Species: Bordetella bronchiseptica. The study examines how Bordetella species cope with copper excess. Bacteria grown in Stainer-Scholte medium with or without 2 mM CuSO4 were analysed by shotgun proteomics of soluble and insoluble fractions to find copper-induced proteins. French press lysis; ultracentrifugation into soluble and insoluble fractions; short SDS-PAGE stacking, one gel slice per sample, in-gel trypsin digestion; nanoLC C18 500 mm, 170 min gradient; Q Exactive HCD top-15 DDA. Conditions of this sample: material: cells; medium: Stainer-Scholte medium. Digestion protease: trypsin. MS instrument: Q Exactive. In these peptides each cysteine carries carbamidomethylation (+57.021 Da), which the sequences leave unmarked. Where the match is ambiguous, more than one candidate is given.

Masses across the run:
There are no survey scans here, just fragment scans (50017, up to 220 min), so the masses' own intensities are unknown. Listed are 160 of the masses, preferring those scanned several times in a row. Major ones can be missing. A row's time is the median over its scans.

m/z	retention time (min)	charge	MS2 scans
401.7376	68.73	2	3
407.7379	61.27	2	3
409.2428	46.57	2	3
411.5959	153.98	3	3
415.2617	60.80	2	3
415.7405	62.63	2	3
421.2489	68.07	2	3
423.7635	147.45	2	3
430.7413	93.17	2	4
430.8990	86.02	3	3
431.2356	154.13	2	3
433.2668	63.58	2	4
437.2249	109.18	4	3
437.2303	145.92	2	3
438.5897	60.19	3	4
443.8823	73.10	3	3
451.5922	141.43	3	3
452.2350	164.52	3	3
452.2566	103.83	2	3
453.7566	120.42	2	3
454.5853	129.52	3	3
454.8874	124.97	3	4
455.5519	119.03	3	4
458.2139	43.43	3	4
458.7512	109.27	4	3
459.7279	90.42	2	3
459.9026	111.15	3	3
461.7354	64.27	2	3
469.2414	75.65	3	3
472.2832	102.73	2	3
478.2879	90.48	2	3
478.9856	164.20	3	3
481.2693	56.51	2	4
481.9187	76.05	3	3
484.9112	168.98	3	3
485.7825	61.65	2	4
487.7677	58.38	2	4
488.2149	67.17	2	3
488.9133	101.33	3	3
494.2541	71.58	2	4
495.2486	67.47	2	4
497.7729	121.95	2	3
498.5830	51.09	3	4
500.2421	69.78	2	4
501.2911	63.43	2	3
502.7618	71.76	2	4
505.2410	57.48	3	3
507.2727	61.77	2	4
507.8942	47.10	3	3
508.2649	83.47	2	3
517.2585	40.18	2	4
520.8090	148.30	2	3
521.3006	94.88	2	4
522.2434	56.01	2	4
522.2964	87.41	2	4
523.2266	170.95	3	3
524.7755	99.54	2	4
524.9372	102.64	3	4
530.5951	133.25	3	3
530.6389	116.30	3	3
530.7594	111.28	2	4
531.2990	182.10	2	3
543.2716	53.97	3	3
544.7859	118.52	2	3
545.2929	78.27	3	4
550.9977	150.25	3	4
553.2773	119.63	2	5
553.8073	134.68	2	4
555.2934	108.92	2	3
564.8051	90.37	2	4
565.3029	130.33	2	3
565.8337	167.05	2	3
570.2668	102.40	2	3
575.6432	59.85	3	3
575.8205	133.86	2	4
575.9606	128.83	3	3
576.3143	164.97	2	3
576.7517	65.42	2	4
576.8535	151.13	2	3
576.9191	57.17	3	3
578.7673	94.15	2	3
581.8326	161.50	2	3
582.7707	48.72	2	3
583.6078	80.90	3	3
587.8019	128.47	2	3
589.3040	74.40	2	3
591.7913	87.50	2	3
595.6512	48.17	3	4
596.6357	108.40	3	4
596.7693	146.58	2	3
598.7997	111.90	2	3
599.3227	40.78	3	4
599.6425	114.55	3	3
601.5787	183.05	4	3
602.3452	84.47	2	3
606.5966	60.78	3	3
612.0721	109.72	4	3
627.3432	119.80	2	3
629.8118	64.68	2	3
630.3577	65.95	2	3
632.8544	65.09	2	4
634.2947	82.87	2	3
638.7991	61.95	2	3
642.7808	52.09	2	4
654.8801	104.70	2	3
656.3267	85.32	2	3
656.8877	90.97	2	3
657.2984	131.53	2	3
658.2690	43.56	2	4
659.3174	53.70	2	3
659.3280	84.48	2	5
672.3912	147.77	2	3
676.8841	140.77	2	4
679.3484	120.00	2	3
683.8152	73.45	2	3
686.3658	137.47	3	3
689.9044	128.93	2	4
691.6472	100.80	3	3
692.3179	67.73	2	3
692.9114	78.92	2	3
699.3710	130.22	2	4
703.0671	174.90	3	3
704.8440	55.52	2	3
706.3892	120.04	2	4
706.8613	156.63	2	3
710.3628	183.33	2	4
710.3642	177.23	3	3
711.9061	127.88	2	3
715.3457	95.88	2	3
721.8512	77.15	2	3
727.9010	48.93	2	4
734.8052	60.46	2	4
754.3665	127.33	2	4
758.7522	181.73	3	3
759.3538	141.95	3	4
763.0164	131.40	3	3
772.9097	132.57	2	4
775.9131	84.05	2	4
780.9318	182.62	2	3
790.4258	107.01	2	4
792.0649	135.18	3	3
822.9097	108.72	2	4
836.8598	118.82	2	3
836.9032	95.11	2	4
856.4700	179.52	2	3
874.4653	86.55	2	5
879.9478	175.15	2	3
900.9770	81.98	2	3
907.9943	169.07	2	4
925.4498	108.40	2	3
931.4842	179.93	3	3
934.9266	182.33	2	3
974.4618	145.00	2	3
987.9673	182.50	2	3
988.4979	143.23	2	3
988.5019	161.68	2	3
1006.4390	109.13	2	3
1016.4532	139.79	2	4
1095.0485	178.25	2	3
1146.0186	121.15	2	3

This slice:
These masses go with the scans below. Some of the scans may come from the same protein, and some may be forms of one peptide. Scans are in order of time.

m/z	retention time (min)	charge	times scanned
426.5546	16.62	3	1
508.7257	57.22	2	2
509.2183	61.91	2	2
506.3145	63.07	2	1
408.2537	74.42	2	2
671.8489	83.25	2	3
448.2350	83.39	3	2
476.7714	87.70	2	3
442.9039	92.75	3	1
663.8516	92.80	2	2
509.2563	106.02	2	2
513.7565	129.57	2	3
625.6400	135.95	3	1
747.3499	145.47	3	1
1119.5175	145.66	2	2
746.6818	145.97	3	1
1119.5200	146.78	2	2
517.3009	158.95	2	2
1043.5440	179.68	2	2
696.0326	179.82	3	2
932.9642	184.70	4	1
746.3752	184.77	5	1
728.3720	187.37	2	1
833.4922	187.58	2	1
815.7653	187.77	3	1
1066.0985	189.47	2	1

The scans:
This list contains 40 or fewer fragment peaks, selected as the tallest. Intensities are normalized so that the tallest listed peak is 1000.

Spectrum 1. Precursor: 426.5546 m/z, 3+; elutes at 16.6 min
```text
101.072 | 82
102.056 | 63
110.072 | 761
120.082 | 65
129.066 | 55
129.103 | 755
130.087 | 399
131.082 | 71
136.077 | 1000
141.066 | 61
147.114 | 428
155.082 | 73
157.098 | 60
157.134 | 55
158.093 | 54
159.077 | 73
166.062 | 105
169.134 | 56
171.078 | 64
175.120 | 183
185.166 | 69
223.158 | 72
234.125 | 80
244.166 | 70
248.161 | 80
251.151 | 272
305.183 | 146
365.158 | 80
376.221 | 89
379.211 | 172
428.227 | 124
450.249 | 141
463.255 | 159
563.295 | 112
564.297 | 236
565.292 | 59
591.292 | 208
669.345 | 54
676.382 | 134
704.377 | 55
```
Peak identities:
147.11,y1
248.16,y2
305.18,y3
376.22,y4
463.26,y5
564.30,y6
251.15,b2
379.21,b3
450.25,b4
129.10,y1-H2O
130.09,y1-NH3
223.16,a2
129.07,int(AG)
131.08,int(SA-CO)
141.07,int(SA-H2O)
159.08,int(SA)
101.07,Imm-Q
110.07,Imm-H
136.08,Imm-Y
Top hit: LHQAYTTSAGTK
Estimated confidence: 0.99
Protein: Aconitate hydratase (acnA_2, A0ABR4RDX1)

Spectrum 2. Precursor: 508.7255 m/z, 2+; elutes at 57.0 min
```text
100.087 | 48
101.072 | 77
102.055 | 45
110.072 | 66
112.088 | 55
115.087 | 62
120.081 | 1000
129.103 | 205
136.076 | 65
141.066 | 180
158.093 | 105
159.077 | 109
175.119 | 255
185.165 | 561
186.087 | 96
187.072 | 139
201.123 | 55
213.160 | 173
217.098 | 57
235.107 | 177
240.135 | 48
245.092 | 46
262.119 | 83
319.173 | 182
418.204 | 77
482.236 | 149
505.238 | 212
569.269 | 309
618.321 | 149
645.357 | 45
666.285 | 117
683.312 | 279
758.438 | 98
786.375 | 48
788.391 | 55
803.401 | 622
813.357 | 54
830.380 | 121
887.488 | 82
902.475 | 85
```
Peak identities:
175.12,y1
319.17,y3
482.24,y4
569.27,y5
683.31,y6
830.38,y7
187.07,b2
158.09,y1-NH3
666.29,y6-NH3
813.36,y7-NH3
159.08,a2
262.12,int(FN)
112.09,Imm-R-NH3
120.08,Imm-F
136.08,Imm-Y
Top hit: ADFNSYGSR
Estimated confidence: 0.99
Protein: Aconitate hydratase (acnA_2, A0ABR4RDX1)
Probably mixed in: IVGQLSGGER [z=2] - b2 213.16, y4 418.20, y5 505.24, y6 618.32, y8 803.40, y9 902.48

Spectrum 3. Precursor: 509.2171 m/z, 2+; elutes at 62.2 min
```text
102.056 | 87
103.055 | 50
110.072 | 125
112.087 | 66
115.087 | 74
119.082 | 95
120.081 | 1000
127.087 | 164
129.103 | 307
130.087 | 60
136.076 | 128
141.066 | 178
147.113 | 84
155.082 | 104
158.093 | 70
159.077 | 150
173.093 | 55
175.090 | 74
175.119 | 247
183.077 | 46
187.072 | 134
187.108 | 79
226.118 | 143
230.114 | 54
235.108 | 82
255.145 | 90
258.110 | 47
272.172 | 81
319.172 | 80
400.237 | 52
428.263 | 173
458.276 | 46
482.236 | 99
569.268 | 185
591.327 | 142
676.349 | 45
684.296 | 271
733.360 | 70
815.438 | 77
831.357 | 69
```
Compared with scan 2, this peptide measures about 0.98 Da heavier. The peaks in common include scan 2's b2, y1, y3, y4 and y5. Moved by the same mass: that scan's y6 to 684.30, y7 to 831.36.
Peak identities:
175.12,y1
319.17,y3
482.24,y4
569.27,y5
684.30,y6
831.36,y7
187.07,b2
158.09,y1-NH3
159.08,a2
112.09,Imm-R-NH3
120.08,Imm-F
136.08,Imm-Y
Top hit: ADFN(+0.98)SYGSR
Estimated confidence: 0.99
Protein: Aconitate hydratase (acnA_2, A0ABR4RDX1)

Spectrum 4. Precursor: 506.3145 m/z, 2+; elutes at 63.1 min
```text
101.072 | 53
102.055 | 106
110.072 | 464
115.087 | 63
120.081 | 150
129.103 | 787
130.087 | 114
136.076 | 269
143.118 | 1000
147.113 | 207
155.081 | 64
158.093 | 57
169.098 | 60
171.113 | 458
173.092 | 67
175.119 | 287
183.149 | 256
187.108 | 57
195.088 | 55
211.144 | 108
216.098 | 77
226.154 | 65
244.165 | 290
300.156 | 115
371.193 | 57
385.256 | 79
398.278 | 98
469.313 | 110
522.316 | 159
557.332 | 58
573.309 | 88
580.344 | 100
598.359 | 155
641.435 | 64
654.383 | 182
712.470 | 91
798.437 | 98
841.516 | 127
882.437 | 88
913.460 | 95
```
Peak identities:
147.11,y1
244.17,y2
641.44,y6
712.47,y7
841.52,y8
171.11,b2
300.16,b3
371.19,b4
129.10,y1-H2O
130.09,y1-NH3
226.15,y2-H2O
143.12,a2
398.28,int(GLKV)
102.06,Imm-E
Top hit: AVEAGLKVPK
Estimated confidence: 0.99
Protein: Aconitate hydratase (acnA_2, A0ABR4RDX1)

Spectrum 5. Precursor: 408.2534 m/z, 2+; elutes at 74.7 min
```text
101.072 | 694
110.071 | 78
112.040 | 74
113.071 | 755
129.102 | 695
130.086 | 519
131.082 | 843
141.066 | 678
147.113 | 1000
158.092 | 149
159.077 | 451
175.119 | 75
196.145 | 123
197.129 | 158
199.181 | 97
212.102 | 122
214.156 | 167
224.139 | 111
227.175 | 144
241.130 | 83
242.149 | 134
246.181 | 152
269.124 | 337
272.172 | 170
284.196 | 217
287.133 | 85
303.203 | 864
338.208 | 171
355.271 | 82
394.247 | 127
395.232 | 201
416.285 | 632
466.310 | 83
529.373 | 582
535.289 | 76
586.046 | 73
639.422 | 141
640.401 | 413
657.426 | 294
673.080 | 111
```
Peak identities:
147.11,y1
246.18,y2
303.20,y3
416.29,y4
529.37,y5
657.43,y6
159.08,b2
287.13,b3
129.10,y1-H2O
130.09,y1-NH3
640.40,y6-NH3
141.07,b2-H2O
269.12,b3-H2O
131.08,a2
199.18,int(LL-CO)
214.16,int(QL-CO)
227.18,int(LL)
242.15,int(QL)
284.20,int(LLG)
101.07,Imm-Q
Top hit: GTQLLGVK
Estimated confidence: 0.99
Protein: Aconitate hydratase (acnA_2, A0ABR4RDX1)

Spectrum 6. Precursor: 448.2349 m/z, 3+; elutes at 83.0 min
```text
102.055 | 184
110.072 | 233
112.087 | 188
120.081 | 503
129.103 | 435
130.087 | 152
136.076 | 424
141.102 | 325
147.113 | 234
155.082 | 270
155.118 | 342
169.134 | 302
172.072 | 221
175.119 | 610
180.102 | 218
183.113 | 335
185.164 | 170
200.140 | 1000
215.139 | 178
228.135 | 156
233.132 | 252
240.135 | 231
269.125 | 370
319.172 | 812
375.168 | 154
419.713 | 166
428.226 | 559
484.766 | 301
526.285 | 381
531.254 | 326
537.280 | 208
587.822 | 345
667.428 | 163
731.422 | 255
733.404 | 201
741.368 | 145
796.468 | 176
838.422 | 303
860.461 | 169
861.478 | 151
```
Peak identities:
175.12,y1
319.17,y3
531.25,y5
428.23,y8++
484.77,y9++
228.14,b2
375.17,b3
741.37,y7-NH3
838.42,y8-NH3
419.71,y8-NH3++
200.14,a2
537.28,int(PARPD)
112.09,Imm-R-NH3
Top hit: NLM(+15.99)IPARPDGSR
Estimated confidence: 0.99
Protein: Aconitate hydratase (acnA_2, A0ABR4RDX1)

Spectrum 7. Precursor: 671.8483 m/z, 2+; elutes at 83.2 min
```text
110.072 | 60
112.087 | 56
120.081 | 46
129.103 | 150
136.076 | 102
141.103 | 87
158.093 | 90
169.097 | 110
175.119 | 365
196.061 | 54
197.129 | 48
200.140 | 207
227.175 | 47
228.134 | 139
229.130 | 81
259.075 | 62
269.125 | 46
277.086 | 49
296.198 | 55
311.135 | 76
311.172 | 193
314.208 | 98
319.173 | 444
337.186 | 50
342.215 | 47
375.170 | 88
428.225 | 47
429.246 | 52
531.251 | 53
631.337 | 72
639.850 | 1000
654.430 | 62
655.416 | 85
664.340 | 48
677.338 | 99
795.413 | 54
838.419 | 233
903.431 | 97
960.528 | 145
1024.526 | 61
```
The same neutral mass as scan 6, in a different charge state and at about the same time. Shared peaks include scan 6's b2, b3, y1, y3, y5 and y8++.
Peak identities:
175.12,y1
319.17,y3
531.25,y5
428.23,y8++
228.13,b2
375.17,b3
1024.53,b9
158.09,y1-NH3
838.42,y8-NH3
311.17,b3-CH4SO
795.41,b7-NH3
960.53,b9-CH4SO
200.14,a2
639.85,prec-CH4SO++
112.09,Imm-R-NH3
Top hit: NLM(+15.99)IPARPDGSR
Estimated confidence: 0.99
Protein: Aconitate hydratase (acnA_2, A0ABR4RDX1)

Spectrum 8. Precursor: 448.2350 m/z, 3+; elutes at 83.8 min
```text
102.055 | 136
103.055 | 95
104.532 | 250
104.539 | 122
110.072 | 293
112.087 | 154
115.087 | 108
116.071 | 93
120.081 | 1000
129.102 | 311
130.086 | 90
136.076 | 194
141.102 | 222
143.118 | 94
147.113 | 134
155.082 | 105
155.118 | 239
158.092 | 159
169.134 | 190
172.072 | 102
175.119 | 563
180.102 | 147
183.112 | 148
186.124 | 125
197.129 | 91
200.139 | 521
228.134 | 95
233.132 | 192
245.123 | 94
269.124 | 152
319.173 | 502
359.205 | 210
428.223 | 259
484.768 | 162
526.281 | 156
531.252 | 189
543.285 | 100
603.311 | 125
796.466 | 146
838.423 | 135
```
Same precursor as scan 6. The peaks in common include scan 6's b2, y1, y3, y5, y8++ and y9++.
Peak identities:
175.12,y1
319.17,y3
531.25,y5
428.22,y8++
484.77,y9++
228.13,b2
158.09,y1-NH3
245.12,y2-NH3
838.42,y8-NH3
200.14,a2
112.09,Imm-R-NH3
Top hit: NLM(+15.99)IPARPDGSR
Estimated confidence: 0.99
Protein: Aconitate hydratase (acnA_2, A0ABR4RDX1)

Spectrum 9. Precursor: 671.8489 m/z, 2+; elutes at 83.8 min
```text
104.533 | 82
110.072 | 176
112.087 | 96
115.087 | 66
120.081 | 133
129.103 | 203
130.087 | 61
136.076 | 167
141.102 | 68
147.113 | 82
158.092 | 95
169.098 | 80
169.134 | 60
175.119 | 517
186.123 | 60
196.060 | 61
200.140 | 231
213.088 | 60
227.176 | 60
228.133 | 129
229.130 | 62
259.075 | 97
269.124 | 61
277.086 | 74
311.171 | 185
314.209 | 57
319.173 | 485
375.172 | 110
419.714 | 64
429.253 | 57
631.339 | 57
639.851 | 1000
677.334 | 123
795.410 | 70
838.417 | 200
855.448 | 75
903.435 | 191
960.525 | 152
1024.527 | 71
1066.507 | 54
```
Same neutral mass as scan 8, in a different charge state and at about the same time. Recurring here: that scan's b2, y1 and y3.
Peak identities:
175.12,y1
319.17,y3
855.45,y8
228.13,b2
375.17,b3
1024.53,b9
158.09,y1-NH3
838.42,y8-NH3
419.71,y8-NH3++
311.17,b3-CH4SO
795.41,b7-NH3
960.53,b9-CH4SO
200.14,a2
639.85,prec-CH4SO++
112.09,Imm-R-NH3
Top hit: NLM(+15.99)IPARPDGSR
Estimated confidence: 0.90
Protein: Aconitate hydratase (acnA_2, A0ABR4RDX1)

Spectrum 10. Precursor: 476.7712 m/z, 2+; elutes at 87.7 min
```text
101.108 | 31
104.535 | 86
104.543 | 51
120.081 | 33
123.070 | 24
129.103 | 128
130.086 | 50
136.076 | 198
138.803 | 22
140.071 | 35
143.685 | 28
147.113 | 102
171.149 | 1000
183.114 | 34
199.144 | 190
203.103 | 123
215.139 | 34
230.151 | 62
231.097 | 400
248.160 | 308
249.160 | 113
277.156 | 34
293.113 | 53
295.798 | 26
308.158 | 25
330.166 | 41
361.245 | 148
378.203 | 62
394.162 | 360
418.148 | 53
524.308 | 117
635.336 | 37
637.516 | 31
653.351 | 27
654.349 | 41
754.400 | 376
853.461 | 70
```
Peak identities:
147.11,y1
248.16,y2
361.25,y3
524.31,y4
653.35,y5
754.40,y6
853.46,y7
199.14,b2
129.10,y1-H2O
130.09,y1-NH3
230.15,y2-H2O
635.34,y5-H2O
171.15,a2
203.10,int(TE-CO)
215.14,int(LT)
231.10,int(TE)
249.16,int(YL-CO)
277.16,int(YL)
293.11,int(EY)
330.17,int(VTE)
378.20,int(YLT)
394.16,int(TEY)
101.11,Imm-K
136.08,Imm-Y
Top hit: VVTEYLTK
Estimated confidence: 0.99
Protein: Aconitate hydratase (acnA_2, A0ABR4RDX1)

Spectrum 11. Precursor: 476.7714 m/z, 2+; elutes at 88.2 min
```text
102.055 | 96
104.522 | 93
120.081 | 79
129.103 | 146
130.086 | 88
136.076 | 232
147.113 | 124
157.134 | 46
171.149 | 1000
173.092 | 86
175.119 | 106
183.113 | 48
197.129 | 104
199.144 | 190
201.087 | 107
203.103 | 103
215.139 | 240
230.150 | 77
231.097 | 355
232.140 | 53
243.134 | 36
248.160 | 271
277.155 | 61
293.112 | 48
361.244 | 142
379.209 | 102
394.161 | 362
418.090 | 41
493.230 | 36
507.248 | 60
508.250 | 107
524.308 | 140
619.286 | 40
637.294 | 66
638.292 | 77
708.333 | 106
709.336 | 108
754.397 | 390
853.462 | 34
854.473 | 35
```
Same precursor as scan 10. Recurring here: that scan's b2, y1, y2, y3, y4, y6 and y7.
Peak identities:
147.11,y1
248.16,y2
361.24,y3
524.31,y4
754.40,y6
853.46,y7
199.14,b2
129.10,y1-H2O
130.09,y1-NH3
230.15,y2-H2O
171.15,a2
197.13,int(LT-H2O)
203.10,int(TE-CO)
215.14,int(LT)
231.10,int(TE)
277.16,int(YL)
293.11,int(EY)
394.16,int(TEY)
493.23,int(VTEY)
507.25,int(TEYL)
102.06,Imm-E
136.08,Imm-Y
854.47,y7 13C
Top hit: VVTEYLTK
Estimated confidence: 0.99
Protein: Aconitate hydratase (acnA_2, A0ABR4RDX1)
Probably mixed in: ELAEEFGR [z=2] - y1 175.12, y2 232.14, b2 243.13, y3 379.21, y4 508.25, y5 637.29, y6 708.33

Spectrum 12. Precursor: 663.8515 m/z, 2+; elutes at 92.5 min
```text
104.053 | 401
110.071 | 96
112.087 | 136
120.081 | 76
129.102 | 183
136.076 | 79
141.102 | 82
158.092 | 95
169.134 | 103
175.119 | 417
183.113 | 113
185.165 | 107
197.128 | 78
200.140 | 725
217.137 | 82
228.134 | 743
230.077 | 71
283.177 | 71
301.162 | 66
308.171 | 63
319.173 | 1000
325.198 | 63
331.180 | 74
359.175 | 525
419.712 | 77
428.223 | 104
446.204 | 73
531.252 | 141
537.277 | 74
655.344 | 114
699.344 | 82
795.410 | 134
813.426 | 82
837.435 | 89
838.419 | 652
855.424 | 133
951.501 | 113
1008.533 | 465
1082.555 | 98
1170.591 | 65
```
Against scan 7, the neutral mass is about 15.99 Da lighter. Recurring here: that scan's b2, y1, y3, y5 and y8++. Shifted by that mass: that scan's b3 to 359.18, b9 to 1008.53.
Peak identities:
175.12,y1
319.17,y3
531.25,y5
428.22,y8++
228.13,b2
359.18,b3
1008.53,b9
158.09,y1-NH3
301.16,y3-H2O
837.44,y8-H2O
838.42,y8-NH3
419.71,y8-NH3++
951.50,y9-NH3
200.14,a2
331.18,a3
655.34,prec-NH3++
325.20,int(PAR)
537.28,int(PARPD)
104.05,Imm-M
112.09,Imm-R-NH3
Top hit: NLMIPARPDGSR
Estimated confidence: 0.99
Protein: Aconitate hydratase (acnA_2, A0ABR4RDX1)

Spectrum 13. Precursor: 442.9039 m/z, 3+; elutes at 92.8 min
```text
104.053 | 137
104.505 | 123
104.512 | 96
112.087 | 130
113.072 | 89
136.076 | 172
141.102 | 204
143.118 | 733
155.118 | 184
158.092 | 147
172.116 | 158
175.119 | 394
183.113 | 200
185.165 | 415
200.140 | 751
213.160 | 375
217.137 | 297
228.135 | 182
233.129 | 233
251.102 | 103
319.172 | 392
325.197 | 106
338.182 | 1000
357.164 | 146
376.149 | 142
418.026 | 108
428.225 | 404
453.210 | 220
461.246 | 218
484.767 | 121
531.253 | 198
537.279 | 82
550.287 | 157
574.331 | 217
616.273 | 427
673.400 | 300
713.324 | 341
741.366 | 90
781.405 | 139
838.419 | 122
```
The same neutral mass as scan 12, in a different charge state and at about the same time. Recurring here: scan 12's b2, y1, y3, y5 and y8++.
Peak identities:
175.12,y1
319.17,y3
531.25,y5
428.23,y8++
484.77,y9++
550.29,y10++
228.14,b2
158.09,y1-NH3
741.37,y7-NH3
838.42,y8-NH3
200.14,a2
325.20,int(PAR)
537.28,int(PARPD)
104.05,Imm-M
112.09,Imm-R-NH3
Top hit: NLMIPARPDGSR
Estimated confidence: 0.99
Protein: Aconitate hydratase (acnA_2, A0ABR4RDX1)

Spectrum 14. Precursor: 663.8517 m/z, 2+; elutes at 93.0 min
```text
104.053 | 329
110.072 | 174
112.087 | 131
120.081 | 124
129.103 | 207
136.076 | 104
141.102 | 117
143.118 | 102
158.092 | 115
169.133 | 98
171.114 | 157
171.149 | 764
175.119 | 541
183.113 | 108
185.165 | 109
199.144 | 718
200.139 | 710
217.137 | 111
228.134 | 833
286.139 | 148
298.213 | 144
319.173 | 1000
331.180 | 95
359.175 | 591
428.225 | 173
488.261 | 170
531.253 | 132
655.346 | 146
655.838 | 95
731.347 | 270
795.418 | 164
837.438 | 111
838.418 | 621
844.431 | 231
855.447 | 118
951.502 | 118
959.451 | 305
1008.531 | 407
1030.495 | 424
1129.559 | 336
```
The same precursor as scan 12. Shared peaks include that scan's b2, b3, b9, y1, y3, y5 and y8++.
Peak identities:
175.12,y1
319.17,y3
531.25,y5
855.45,y8
428.23,y8++
228.13,b2
359.18,b3
1008.53,b9
158.09,y1-NH3
837.44,y8-H2O
838.42,y8-NH3
951.50,y9-NH3
200.14,a2
331.18,a3
104.05,Imm-M
112.09,Imm-R-NH3
Top hit: NLMIPARPDGSR
Estimated confidence: 0.99
Protein: Aconitate hydratase (acnA_2, A0ABR4RDX1)
Probably mixed in: VVVADINEAGGQR [z=2] - b2 199.14, b3 298.21, y5 488.26, y7 731.35, y8 844.43, y9 959.45, y10 1030.50, y11 1129.56

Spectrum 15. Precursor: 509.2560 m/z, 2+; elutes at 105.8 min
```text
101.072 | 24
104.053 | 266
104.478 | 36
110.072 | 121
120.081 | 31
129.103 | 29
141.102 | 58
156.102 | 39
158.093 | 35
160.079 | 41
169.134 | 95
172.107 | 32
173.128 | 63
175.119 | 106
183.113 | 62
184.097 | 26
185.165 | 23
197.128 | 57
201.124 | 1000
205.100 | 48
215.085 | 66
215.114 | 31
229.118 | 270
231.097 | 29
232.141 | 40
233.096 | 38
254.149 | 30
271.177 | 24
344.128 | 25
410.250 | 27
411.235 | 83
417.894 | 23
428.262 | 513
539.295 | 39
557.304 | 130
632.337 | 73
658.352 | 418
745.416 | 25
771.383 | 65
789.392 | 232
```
Peak identities:
175.12,y1
232.14,y2
428.26,y4
557.30,y5
658.35,y6
789.39,y7
229.12,b2
158.09,y1-NH3
215.11,y2-NH3
410.25,y4-H2O
411.24,y4-NH3
539.30,y5-H2O
771.38,y7-H2O
201.12,a2
169.13,int(PV-CO)
197.13,int(PV)
205.10,int(MT-CO)
215.09,int(MT-H2O)
231.10,int(TE)
233.10,int(MT)
254.15,int(PVG)
104.05,Imm-M
Top hit: DLMTEPVGR
Estimated confidence: 0.99
Protein: Aconitate hydratase (acnA_2, A0ABR4RDX1)

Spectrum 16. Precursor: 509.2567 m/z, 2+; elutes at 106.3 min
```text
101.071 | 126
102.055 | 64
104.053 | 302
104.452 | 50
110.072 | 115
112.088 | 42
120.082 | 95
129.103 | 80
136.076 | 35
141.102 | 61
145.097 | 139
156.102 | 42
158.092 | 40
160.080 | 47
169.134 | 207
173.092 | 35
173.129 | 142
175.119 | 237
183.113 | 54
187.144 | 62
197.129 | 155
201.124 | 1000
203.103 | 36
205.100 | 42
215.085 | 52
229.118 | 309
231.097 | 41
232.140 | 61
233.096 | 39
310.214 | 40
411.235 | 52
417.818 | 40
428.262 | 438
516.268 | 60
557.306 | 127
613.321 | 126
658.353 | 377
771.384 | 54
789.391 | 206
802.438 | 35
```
Same precursor as scan 15. Shared peaks include scan 15's b2, y1, y2, y4, y5, y6 and y7.
Peak identities:
175.12,y1
232.14,y2
428.26,y4
557.31,y5
658.35,y6
789.39,y7
229.12,b2
158.09,y1-NH3
411.24,y4-NH3
771.38,y7-H2O
201.12,a2
169.13,int(PV-CO)
197.13,int(PV)
203.10,int(TE-CO)
205.10,int(MT-CO)
215.09,int(MT-H2O)
231.10,int(TE)
233.10,int(MT)
102.06,Imm-E
104.05,Imm-M
112.09,Imm-R-NH3
Top hit: DLMTEPVGR
Estimated confidence: 0.99
Protein: Aconitate hydratase (acnA_2, A0ABR4RDX1)

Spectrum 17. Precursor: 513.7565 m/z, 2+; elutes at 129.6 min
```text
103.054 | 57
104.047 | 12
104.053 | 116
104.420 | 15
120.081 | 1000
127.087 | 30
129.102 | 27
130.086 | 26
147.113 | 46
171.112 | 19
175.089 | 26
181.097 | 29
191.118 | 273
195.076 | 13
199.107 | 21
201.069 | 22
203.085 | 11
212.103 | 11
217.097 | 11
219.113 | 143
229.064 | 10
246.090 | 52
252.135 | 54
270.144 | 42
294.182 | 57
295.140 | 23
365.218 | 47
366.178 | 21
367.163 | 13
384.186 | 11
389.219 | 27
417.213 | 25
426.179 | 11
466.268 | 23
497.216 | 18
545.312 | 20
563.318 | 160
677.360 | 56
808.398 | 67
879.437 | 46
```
Peak identities:
147.11,y1
294.18,y2
365.22,y3
466.27,y4
563.32,y5
677.36,y6
808.40,y7
879.44,y8
219.11,b2
129.10,y1-H2O
130.09,y1-NH3
545.31,y5-H2O
191.12,a2
171.11,int(PT-CO)
175.09,int(AM-CO)
181.10,int(PT-H2O)
199.11,int(PT)
203.09,int(AM)
212.10,int(NP)
246.09,int(MN)
252.14,int(PTA-H2O)
270.14,int(PTA)
384.19,int(NPTA)
417.21,int(PTAF)
104.05,Imm-M
120.08,Imm-F
Top hit: FAMNPTAFK
Estimated confidence: 0.99
Protein: Aconitate hydratase (acnA_2, A0ABR4RDX1)

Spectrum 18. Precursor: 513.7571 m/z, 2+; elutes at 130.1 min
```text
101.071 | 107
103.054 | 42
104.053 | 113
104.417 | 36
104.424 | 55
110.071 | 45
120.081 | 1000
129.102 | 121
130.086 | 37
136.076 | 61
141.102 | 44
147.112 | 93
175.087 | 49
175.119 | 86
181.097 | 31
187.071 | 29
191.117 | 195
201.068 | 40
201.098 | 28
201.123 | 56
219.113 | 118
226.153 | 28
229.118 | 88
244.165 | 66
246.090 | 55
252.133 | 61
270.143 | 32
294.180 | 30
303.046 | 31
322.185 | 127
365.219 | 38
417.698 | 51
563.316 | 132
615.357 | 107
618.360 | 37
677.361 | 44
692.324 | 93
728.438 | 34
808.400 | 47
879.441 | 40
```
Same precursor as scan 17. The peaks in common include that scan's b2, y1, y2, y3, y5, y6, y7 and y8.
Peak identities:
147.11,y1
294.18,y2
365.22,y3
563.32,y5
677.36,y6
808.40,y7
879.44,y8
219.11,b2
129.10,y1-H2O
130.09,y1-NH3
191.12,a2
246.09,int(MN)
252.13,int(PTA-H2O)
270.14,int(PTA)
104.05,Imm-M
120.08,Imm-F
Top hit: FAMNPTAFK
Estimated confidence: 0.99
Protein: Aconitate hydratase (acnA_2, A0ABR4RDX1)

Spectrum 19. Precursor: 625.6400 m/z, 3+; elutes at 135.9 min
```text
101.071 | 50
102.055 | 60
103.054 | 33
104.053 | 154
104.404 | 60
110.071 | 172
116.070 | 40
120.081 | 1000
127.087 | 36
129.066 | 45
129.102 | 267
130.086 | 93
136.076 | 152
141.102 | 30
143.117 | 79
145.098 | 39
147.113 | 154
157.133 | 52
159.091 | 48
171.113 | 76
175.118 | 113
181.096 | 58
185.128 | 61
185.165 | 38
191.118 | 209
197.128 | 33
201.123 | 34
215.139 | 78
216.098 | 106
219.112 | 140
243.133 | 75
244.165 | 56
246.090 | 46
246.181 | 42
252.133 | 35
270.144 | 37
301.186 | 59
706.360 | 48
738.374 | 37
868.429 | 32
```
Peak identities:
147.11,y1
246.18,y2
738.37,y6
706.36,y12++
219.11,b2
129.10,y1-H2O
130.09,y1-NH3
191.12,a2
216.10,int(SQ)
246.09,int(MN)
252.13,int(PTA-H2O)
270.14,int(PTA)
101.07,Imm-Q
102.06,Imm-E
104.05,Imm-M
120.08,Imm-F
136.08,Imm-Y
Top hit: FAMNPTAFKENYSQVK
Estimated confidence: 0.90
Protein: Aconitate hydratase (acnA_2, A0ABR4RDX1)

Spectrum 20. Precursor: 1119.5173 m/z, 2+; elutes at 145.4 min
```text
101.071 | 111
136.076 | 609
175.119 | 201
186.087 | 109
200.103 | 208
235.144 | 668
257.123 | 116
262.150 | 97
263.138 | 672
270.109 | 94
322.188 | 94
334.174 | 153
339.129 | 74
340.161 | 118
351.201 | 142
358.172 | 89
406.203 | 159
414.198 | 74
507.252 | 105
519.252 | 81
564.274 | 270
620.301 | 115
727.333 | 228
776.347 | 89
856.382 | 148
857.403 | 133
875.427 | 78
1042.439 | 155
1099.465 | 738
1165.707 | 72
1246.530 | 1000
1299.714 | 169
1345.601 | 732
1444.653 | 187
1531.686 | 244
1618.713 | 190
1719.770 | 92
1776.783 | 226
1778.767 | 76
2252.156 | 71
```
Peak identities:
175.12,y1
262.15,y2
406.20,y4
507.25,y5
564.27,y6
727.33,y7
856.38,y8
1042.44,y10
1099.47,y11
1246.53,y12
1345.60,y13
1444.65,y14
1531.69,y15
1618.71,y16
1719.77,y17
1776.78,y18
263.14,b2
334.17,b3
519.25,b5
620.30,b6
776.35,b8-H2O
875.43,b9-H2O
235.14,a2
186.09,int(QG)
200.10,int(AQ)
257.12,int(AQG)
358.17,int(AQGT)
101.07,Imm-Q
136.08,Imm-Y
Top hit: YVAQGTSSVVFGGEEYGTGSSR
Estimated confidence: 0.99
Protein: Aconitate hydratase (acnA_2, A0ABR4RDX1)

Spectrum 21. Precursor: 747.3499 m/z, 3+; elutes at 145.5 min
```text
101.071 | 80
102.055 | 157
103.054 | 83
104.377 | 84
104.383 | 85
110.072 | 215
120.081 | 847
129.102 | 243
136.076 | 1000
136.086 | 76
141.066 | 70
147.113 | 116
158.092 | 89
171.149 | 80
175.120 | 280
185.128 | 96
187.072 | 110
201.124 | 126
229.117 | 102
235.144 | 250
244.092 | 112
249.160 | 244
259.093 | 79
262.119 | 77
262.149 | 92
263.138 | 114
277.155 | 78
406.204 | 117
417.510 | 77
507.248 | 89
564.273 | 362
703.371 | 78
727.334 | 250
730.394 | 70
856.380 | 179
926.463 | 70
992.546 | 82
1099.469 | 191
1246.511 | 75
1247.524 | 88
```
Peak identities:
175.12,y1
262.15,y2
406.20,y4
507.25,y5
564.27,y6
727.33,y7
856.38,y8
1099.47,y11
1246.51,y12
263.14,b2
158.09,y1-NH3
235.14,a2
187.07,int(GE)
244.09,int(GGE)
259.09,int(EE)
262.12,int(FGG)
101.07,Imm-Q
102.06,Imm-E
120.08,Imm-F
136.08,Imm-Y
1247.52,y12 13C
Top hit: YVAQGTSSVVFGGEEYGTGSSR picked at isotope +2
Estimated confidence: 0.90
Protein: Aconitate hydratase (acnA_2, A0ABR4RDX1)

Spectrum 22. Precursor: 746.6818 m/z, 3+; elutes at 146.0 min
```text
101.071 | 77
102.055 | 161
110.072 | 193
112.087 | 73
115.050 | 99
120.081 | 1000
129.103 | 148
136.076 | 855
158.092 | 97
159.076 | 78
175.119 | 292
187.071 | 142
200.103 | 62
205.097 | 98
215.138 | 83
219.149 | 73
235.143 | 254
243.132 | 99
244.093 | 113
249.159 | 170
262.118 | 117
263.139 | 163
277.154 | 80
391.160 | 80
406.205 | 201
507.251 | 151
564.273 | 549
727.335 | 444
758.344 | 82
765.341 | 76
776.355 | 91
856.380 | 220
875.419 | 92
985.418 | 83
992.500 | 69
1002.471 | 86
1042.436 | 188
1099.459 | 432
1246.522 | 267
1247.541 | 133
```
Same neutral mass as scan 20, at another charge. Recurring here: scan 20's y4, y5, y6, y7, y8, y10, y11 and y12.
Peak identities:
175.12,y1
406.21,y4
507.25,y5
564.27,y6
727.34,y7
856.38,y8
985.42,y9
1042.44,y10
1099.46,y11
1246.52,y12
263.14,b2
992.50,b10
158.09,y1-NH3
776.36,b8-H2O
875.42,b9-H2O
235.14,a2
115.05,int(GG)
159.08,int(GT)
187.07,int(GE)
200.10,int(AQ)
205.10,int(FG)
244.09,int(GGE)
262.12,int(FGG)
391.16,int(FGGE)
101.07,Imm-Q
102.06,Imm-E
112.09,Imm-R-NH3
120.08,Imm-F
136.08,Imm-Y
Top hit: YVAQGTSSVVFGGEEYGTGSSR
Estimated confidence: 0.99
Protein: Aconitate hydratase (acnA_2, A0ABR4RDX1)

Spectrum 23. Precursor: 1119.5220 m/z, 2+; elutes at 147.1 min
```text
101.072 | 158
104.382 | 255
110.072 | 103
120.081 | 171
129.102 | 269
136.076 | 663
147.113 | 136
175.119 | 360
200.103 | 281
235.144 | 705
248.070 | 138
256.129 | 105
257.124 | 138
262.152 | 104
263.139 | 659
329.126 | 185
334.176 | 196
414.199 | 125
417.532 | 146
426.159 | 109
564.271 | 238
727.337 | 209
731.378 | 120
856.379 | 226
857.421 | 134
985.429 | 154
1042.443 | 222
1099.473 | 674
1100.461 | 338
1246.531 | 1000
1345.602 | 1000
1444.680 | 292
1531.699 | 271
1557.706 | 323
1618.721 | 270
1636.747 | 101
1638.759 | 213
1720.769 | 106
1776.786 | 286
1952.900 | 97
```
Same neutral mass as scan 22, in a different charge state. Recurring here: scan 22's y1, y6, y7, y8, y9, y10, y11 and y12.
Peak identities:
175.12,y1
262.15,y2
564.27,y6
727.34,y7
856.38,y8
985.43,y9
1042.44,y10
1099.47,y11
1246.53,y12
1345.60,y13
1444.68,y14
1531.70,y15
1618.72,y16
1776.79,y18
263.14,b2
334.18,b3
235.14,a2
200.10,int(AQ)
257.12,int(AQG)
101.07,Imm-Q
120.08,Imm-F
136.08,Imm-Y
Top hit: YVAQGTSSVVFGGEEYGTGSSR
Estimated confidence: 0.99
Protein: Aconitate hydratase (acnA_2, A0ABR4RDX1)

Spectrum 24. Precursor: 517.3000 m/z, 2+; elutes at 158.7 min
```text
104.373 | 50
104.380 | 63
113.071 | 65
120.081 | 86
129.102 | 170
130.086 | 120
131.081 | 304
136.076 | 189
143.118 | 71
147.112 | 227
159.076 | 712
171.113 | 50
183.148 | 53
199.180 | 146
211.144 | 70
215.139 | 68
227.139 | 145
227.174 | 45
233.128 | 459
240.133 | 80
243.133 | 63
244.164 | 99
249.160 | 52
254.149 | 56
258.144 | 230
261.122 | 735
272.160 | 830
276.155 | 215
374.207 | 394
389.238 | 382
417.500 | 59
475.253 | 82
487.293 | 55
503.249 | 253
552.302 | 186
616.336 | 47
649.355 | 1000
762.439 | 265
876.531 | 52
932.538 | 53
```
Peak identities:
147.11,y1
276.16,y2
389.24,y3
552.30,y4
649.36,y5
762.44,y6
932.54,y8
159.08,b2
272.16,b3
129.10,y1-H2O
130.09,y1-NH3
258.14,y2-H2O
254.15,b3-H2O
131.08,a2
244.16,a3
143.12,int(GL-CO)
171.11,int(GL)
183.15,int(LP-CO)
199.18,int(LL-CO)
211.14,int(LP)
215.14,int(LE-CO)
227.17,int(LL)
233.13,int(PY-CO)
243.13,int(LE)
261.12,int(PY)
374.21,int(LPY)
487.29,int(LLPY)
503.25,int(PYLE)
136.08,Imm-Y
Top hit: TGLLPYLEK
Estimated confidence: 0.99
Protein: Aconitate hydratase (acnA_2, A0ABR4RDX1)

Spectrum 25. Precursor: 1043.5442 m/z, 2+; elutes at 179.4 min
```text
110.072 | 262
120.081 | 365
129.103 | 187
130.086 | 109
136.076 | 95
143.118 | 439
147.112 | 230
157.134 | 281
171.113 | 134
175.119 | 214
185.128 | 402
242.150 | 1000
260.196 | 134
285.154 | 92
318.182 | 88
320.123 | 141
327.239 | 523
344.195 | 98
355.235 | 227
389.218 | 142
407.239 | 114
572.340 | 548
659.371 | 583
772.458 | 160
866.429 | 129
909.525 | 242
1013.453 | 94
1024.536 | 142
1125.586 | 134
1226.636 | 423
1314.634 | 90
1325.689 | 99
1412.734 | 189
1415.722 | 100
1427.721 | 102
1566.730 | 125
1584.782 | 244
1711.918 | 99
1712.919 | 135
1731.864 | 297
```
Peak identities:
147.11,y1
260.20,y2
572.34,y6
659.37,y7
772.46,y8
909.53,y9
1024.54,y10
1125.59,y11
1226.64,y12
1325.69,y13
1412.73,y14
1584.78,y16
1731.86,y17
866.43,y17++
185.13,b2
242.15,b3
355.24,b4
1314.63,b13
1427.72,b14
129.10,y1-H2O
130.09,y1-NH3
157.13,a2
327.24,a4
143.12,int(LG-CO)
171.11,int(LG)
318.18,int(GIF)
320.12,int(FGD)
110.07,Imm-H
120.08,Imm-F
Top hit: ALGIFGDSVTTDHISPAGSIK
Estimated confidence: 0.99
Protein: Aconitate hydratase (acnA_2, A0ABR4RDX1)

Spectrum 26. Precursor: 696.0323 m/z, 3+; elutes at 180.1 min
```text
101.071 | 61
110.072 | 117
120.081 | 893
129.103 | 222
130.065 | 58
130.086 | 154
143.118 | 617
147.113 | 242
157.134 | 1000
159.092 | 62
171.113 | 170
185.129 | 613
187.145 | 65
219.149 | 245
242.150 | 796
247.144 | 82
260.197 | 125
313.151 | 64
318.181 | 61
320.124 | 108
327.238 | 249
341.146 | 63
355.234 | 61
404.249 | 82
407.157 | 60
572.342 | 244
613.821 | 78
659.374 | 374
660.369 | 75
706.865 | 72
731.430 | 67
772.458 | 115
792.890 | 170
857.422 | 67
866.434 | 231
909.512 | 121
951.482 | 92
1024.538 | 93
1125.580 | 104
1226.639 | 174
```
The same neutral mass as scan 25, in a different charge state. Recurring here: that scan's y6, y7, y8, y9, y10, y11, y12 and y17++.
Peak identities:
147.11,y1
260.20,y2
404.25,y4
572.34,y6
659.37,y7
772.46,y8
909.51,y9
1024.54,y10
1125.58,y11
1226.64,y12
613.82,y12++
706.87,y14++
792.89,y16++
866.43,y17++
951.48,y19++
185.13,b2
242.15,b3
355.23,b4
129.10,y1-H2O
130.09,y1-NH3
857.42,y17-H2O++
157.13,a2
327.24,a4
143.12,int(LG-CO)
171.11,int(LG)
313.15,int(SPAG)
318.18,int(GIF)
320.12,int(FGD)
407.16,int(FGDS)
110.07,Imm-H
120.08,Imm-F
Top hit: ALGIFGDSVTTDHISPAGSIK
Estimated confidence: 0.99
Protein: Aconitate hydratase (acnA_2, A0ABR4RDX1)

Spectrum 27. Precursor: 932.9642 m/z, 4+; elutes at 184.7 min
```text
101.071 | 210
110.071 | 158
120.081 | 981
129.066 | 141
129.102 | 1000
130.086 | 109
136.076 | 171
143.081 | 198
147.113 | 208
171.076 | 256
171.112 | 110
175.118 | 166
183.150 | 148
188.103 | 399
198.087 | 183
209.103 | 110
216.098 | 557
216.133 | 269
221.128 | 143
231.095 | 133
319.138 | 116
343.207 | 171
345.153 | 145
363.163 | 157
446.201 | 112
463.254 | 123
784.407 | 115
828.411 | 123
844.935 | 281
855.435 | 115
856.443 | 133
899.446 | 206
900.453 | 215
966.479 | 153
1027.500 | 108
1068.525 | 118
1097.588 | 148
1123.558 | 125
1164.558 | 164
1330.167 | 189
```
Peak identities:
147.11,y1
463.25,y5
828.41,y8
899.45,y9
1027.50,y10
1164.56,y11
844.94,y16++
1330.17,y25++
216.10,b2
363.16,b3
1068.53,b9
129.10,y1-H2O
130.09,y1-NH3
900.45,y17-NH3++
198.09,b2-H2O
345.15,b3-H2O
446.20,b4-H2O
188.10,a2
129.07,int(AG)
216.13,int(SK)
319.14,int(NGF)
101.07,Imm-Q
110.07,Imm-H
120.08,Imm-F
136.08,Imm-Y
Top hit: NTFTELFSKPIAENGFNQPADKLHQAYTTSAGTK picked at isotope +2
Estimated confidence: 0.35
Alternative assignments: NTFTELFSKPIAEN(+0.98)GFNQPADKLHQAYTTSAGTK picked at isotope +1 (0.25); NTFTELFSKPIAENGFN(+0.98)QPADKLHQAYTTSAGTK picked at isotope +1 (0.25); NTFTELFSKPIAENGFNQ(+0.98)PADKLHQAYTTSAGTK picked at isotope +1 (0.05)
Deamidation and a 13C precursor both add about 1 Da.
Protein: Aconitate hydratase (acnA_2, A0ABR4RDX1)

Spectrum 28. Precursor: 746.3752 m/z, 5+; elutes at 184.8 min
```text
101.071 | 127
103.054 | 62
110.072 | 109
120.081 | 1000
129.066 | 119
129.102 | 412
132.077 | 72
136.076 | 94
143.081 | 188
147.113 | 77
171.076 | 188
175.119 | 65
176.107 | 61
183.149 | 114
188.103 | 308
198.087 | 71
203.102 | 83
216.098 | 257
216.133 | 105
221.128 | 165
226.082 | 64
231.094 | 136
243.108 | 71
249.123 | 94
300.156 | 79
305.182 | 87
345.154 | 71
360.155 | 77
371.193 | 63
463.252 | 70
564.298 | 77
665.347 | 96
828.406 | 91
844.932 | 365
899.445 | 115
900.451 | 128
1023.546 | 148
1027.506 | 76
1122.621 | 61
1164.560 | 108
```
Peak identities:
147.11,y1
305.18,y3
463.25,y5
564.30,y6
665.35,y7
828.41,y8
899.45,y9
1027.51,y10
1164.56,y11
844.93,y16++
216.10,b2
129.10,y1-H2O
900.45,y17-NH3++
198.09,b2-H2O
345.15,b3-H2O
188.10,a2
129.07,int(AG)
203.10,int(TT)
216.13,int(SK)
221.13,int(TF-CO)
243.11,int(NQ)
249.12,int(TF)
101.07,Imm-Q
110.07,Imm-H
120.08,Imm-F
136.08,Imm-Y
Top hit: NTFTELFSKPIAENGFNQPADKLHQAYTTSAGTK picked at isotope +1
Estimated confidence: 0.70
Alternative assignments: NTFTELFSKPIAEN(+0.98)GFNQPADKLHQAYTTSAGTK (0.15)
Deamidation and a 13C precursor both add about 1 Da.
Protein: Aconitate hydratase (acnA_2, A0ABR4RDX1)

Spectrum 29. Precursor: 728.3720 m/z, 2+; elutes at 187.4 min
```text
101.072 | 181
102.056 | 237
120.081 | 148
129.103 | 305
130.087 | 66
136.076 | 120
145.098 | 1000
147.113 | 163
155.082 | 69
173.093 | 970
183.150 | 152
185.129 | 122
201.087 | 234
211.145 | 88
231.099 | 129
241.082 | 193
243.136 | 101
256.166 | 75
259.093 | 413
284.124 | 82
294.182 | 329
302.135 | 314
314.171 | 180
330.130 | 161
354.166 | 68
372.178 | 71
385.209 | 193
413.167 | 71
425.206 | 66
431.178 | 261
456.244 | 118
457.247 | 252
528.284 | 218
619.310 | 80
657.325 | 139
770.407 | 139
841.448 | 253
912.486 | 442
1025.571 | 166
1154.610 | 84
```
Peak identities:
147.11,y1
294.18,y2
457.25,y3
528.28,y4
657.33,y5
770.41,y6
841.45,y7
912.49,y8
1025.57,y9
1154.61,y10
173.09,b2
302.14,b3
431.18,b4
129.10,y1-H2O
130.09,y1-NH3
155.08,b2-H2O
284.12,b3-H2O
413.17,b4-H2O
145.10,a2
185.13,int(IA)
201.09,int(AE)
231.10,int(EE-CO)
241.08,int(EE-H2O)
243.14,int(EI)
256.17,int(IAA)
259.09,int(EE)
314.17,int(EIA)
330.13,int(AEE)
354.17,int(EEI-H2O)
372.18,int(EEI)
385.21,int(EIAA)
102.06,Imm-E
120.08,Imm-F
136.08,Imm-Y
Top hit: TAEEIAALEAYFK
Estimated confidence: 0.99
Protein: Aconitate hydratase (acnA_2, A0ABR4RDX1)

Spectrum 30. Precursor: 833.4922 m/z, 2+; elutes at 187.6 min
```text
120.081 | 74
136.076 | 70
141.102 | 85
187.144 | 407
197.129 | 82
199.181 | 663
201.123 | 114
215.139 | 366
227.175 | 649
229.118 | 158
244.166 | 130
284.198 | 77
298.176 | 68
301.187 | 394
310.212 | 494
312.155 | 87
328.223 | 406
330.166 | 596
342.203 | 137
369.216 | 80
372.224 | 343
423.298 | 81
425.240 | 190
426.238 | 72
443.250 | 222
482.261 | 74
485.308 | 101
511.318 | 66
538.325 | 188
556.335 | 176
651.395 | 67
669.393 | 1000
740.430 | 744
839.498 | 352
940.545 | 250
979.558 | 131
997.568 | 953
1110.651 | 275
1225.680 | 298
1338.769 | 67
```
Peak identities:
244.17,y2
301.19,y3
372.22,y4
485.31,y5
669.39,y7
740.43,y8
839.50,y9
940.55,y10
997.57,y11
1110.65,y12
1225.68,y13
1338.77,y14
227.18,b2
328.22,b3
556.34,b5
979.56,y11-H2O
310.21,b3-H2O
423.30,b4-H2O
538.33,b5-H2O
199.18,a2
187.14,int(LT-CO)
197.13,int(LT-H2O)
201.12,int(TV)
215.14,int(LT)
229.12,int(LD)
298.18,int(PSL)
312.16,int(TLD-H2O)
330.17,int(TLD)
342.20,int(LDL)
369.22,int(TVAP)
426.24,int(PSLAG)
443.25,int(LTLD)
Top hit: LLTLDLGTVAPSLAGPK
Estimated confidence: 0.99
Protein: Aconitate hydratase (acnA_2, A0ABR4RDX1)

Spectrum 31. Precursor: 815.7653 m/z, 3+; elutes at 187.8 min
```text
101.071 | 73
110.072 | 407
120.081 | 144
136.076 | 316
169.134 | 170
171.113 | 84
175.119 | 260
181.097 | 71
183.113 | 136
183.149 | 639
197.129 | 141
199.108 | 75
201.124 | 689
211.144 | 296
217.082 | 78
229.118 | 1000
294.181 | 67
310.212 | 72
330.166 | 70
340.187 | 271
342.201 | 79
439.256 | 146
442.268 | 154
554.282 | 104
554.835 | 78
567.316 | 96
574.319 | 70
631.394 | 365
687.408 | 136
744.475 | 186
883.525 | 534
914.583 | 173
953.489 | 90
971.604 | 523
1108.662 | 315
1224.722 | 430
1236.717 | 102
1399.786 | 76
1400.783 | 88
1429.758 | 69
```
Peak identities:
175.12,y1
631.39,y5
744.48,y6
914.58,y8
971.60,y9
1108.66,y10
554.84,y10++
1236.72,y11
1399.79,y12
953.49,y16++
229.12,b2
330.17,b3
201.12,a2
171.11,int(GI)
181.10,int(TP-H2O)
183.15,int(PI-CO)
199.11,int(TP)
211.14,int(PI)
217.08,int(DT)
340.19,int(PIE)
342.20,int(IEV)
439.26,int(PIEV)
554.28,int(PIEVD)
101.07,Imm-Q
110.07,Imm-H
120.08,Imm-F
136.08,Imm-Y
1400.78,y12 13C
Top hit: IDTPIEVDYYQHGGILPFVLR
Estimated confidence: 0.99
Protein: Aconitate hydratase (acnA_2, A0ABR4RDX1)

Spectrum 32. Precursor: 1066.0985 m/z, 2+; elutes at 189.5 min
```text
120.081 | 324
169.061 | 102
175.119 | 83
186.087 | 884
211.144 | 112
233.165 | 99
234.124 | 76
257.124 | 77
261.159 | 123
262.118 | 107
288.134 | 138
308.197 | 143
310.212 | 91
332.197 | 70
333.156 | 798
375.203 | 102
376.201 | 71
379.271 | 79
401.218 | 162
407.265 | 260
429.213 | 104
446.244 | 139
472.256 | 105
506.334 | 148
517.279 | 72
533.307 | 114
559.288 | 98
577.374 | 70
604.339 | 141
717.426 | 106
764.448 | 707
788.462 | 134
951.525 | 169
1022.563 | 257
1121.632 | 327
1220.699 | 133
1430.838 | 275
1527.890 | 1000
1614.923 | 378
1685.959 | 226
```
Peak identities:
175.12,y1
533.31,y5
604.34,y6
717.43,y7
788.46,y8
951.53,y9
1022.56,y10
1121.63,y11
1220.70,y12
1430.84,y14
1527.89,y15
764.45,y15++
1614.92,y16
1685.96,y17
186.09,b2
333.16,b3
446.24,b4
517.28,b5
169.06,b2-NH3
429.21,b4-NH3
211.14,int(PL)
233.17,int(FL-CO)
234.12,int(NF-CO)
261.16,int(FL)
262.12,int(NF)
308.20,int(PPL)
310.21,int(PLV)
332.20,int(FLA)
375.20,int(NFL)
407.27,int(PPLV)
506.33,int(PPLVV)
577.37,int(PPLVVA)
120.08,Imm-F
Top hit: ANFLASPPLVVAYALAGTVTR
Estimated confidence: 0.99
Protein: Aconitate hydratase (acnA_2, A0ABR4RDX1)

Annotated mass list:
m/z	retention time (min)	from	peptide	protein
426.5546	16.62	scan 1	LHQAYTTSAGTK	Aconitate hydratase (A0ABR4RDX1)
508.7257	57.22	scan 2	ADFNSYGSR	Aconitate hydratase (A0ABR4RDX1)
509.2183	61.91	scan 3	ADFN(+0.98)SYGSR	Aconitate hydratase (A0ABR4RDX1)
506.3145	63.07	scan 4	AVEAGLKVPK	Aconitate hydratase (A0ABR4RDX1)
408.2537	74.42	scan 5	GTQLLGVK	Aconitate hydratase (A0ABR4RDX1)
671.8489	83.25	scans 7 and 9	NLM(+15.99)IPARPDGSR	Aconitate hydratase (A0ABR4RDX1)
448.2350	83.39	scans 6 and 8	NLM(+15.99)IPARPDGSR	Aconitate hydratase (A0ABR4RDX1)
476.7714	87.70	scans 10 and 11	VVTEYLTK	Aconitate hydratase (A0ABR4RDX1)
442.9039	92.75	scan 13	NLMIPARPDGSR	Aconitate hydratase (A0ABR4RDX1)
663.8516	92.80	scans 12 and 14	NLMIPARPDGSR	Aconitate hydratase (A0ABR4RDX1)
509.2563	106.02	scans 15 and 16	DLMTEPVGR	Aconitate hydratase (A0ABR4RDX1)
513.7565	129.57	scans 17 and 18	FAMNPTAFK	Aconitate hydratase (A0ABR4RDX1)
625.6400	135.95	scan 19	FAMNPTAFKENYSQVK	Aconitate hydratase (A0ABR4RDX1)
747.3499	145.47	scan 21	YVAQGTSSVVFGGEEYGTGSSR picked at isotope +2	Aconitate hydratase (A0ABR4RDX1)
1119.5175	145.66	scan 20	YVAQGTSSVVFGGEEYGTGSSR	Aconitate hydratase (A0ABR4RDX1)
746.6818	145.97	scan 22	YVAQGTSSVVFGGEEYGTGSSR	Aconitate hydratase (A0ABR4RDX1)
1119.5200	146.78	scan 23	YVAQGTSSVVFGGEEYGTGSSR	Aconitate hydratase (A0ABR4RDX1)
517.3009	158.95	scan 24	TGLLPYLEK	Aconitate hydratase (A0ABR4RDX1)
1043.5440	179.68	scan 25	ALGIFGDSVTTDHISPAGSIK	Aconitate hydratase (A0ABR4RDX1)
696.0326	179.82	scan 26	ALGIFGDSVTTDHISPAGSIK	Aconitate hydratase (A0ABR4RDX1)
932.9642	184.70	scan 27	NTFTELFSKPIAENGFNQPADKLHQAYTTSAGTK picked at isotope +2 (uncertain)	Aconitate hydratase (A0ABR4RDX1)
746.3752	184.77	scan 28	NTFTELFSKPIAENGFNQPADKLHQAYTTSAGTK picked at isotope +1 (uncertain)	Aconitate hydratase (A0ABR4RDX1)
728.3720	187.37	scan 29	TAEEIAALEAYFK	Aconitate hydratase (A0ABR4RDX1)
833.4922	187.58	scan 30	LLTLDLGTVAPSLAGPK	Aconitate hydratase (A0ABR4RDX1)
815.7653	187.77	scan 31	IDTPIEVDYYQHGGILPFVLR	Aconitate hydratase (A0ABR4RDX1)
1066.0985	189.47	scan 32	ANFLASPPLVVAYALAGTVTR	Aconitate hydratase (A0ABR4RDX1)

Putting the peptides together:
- Scans 1, 2, 3, 4, 5, 6, 7, 8, 9, 10, 11, 12, 13, 14, 15, 16, 17, 18, 19, 20, 21, 22, 23, 24, 25, 26, 27, 28, 29, 30, 31 and 32: 17 peptides of Aconitate hydratase (acnA_2, A0ABR4RDX1). These scans cover residues 331-343, 361-377, 390-423, 456-465, 477-493, 548-577, 601-616, 666-686, 703-711, 730-741, 765-786, 792-799 and 876-896 of its 901 residues.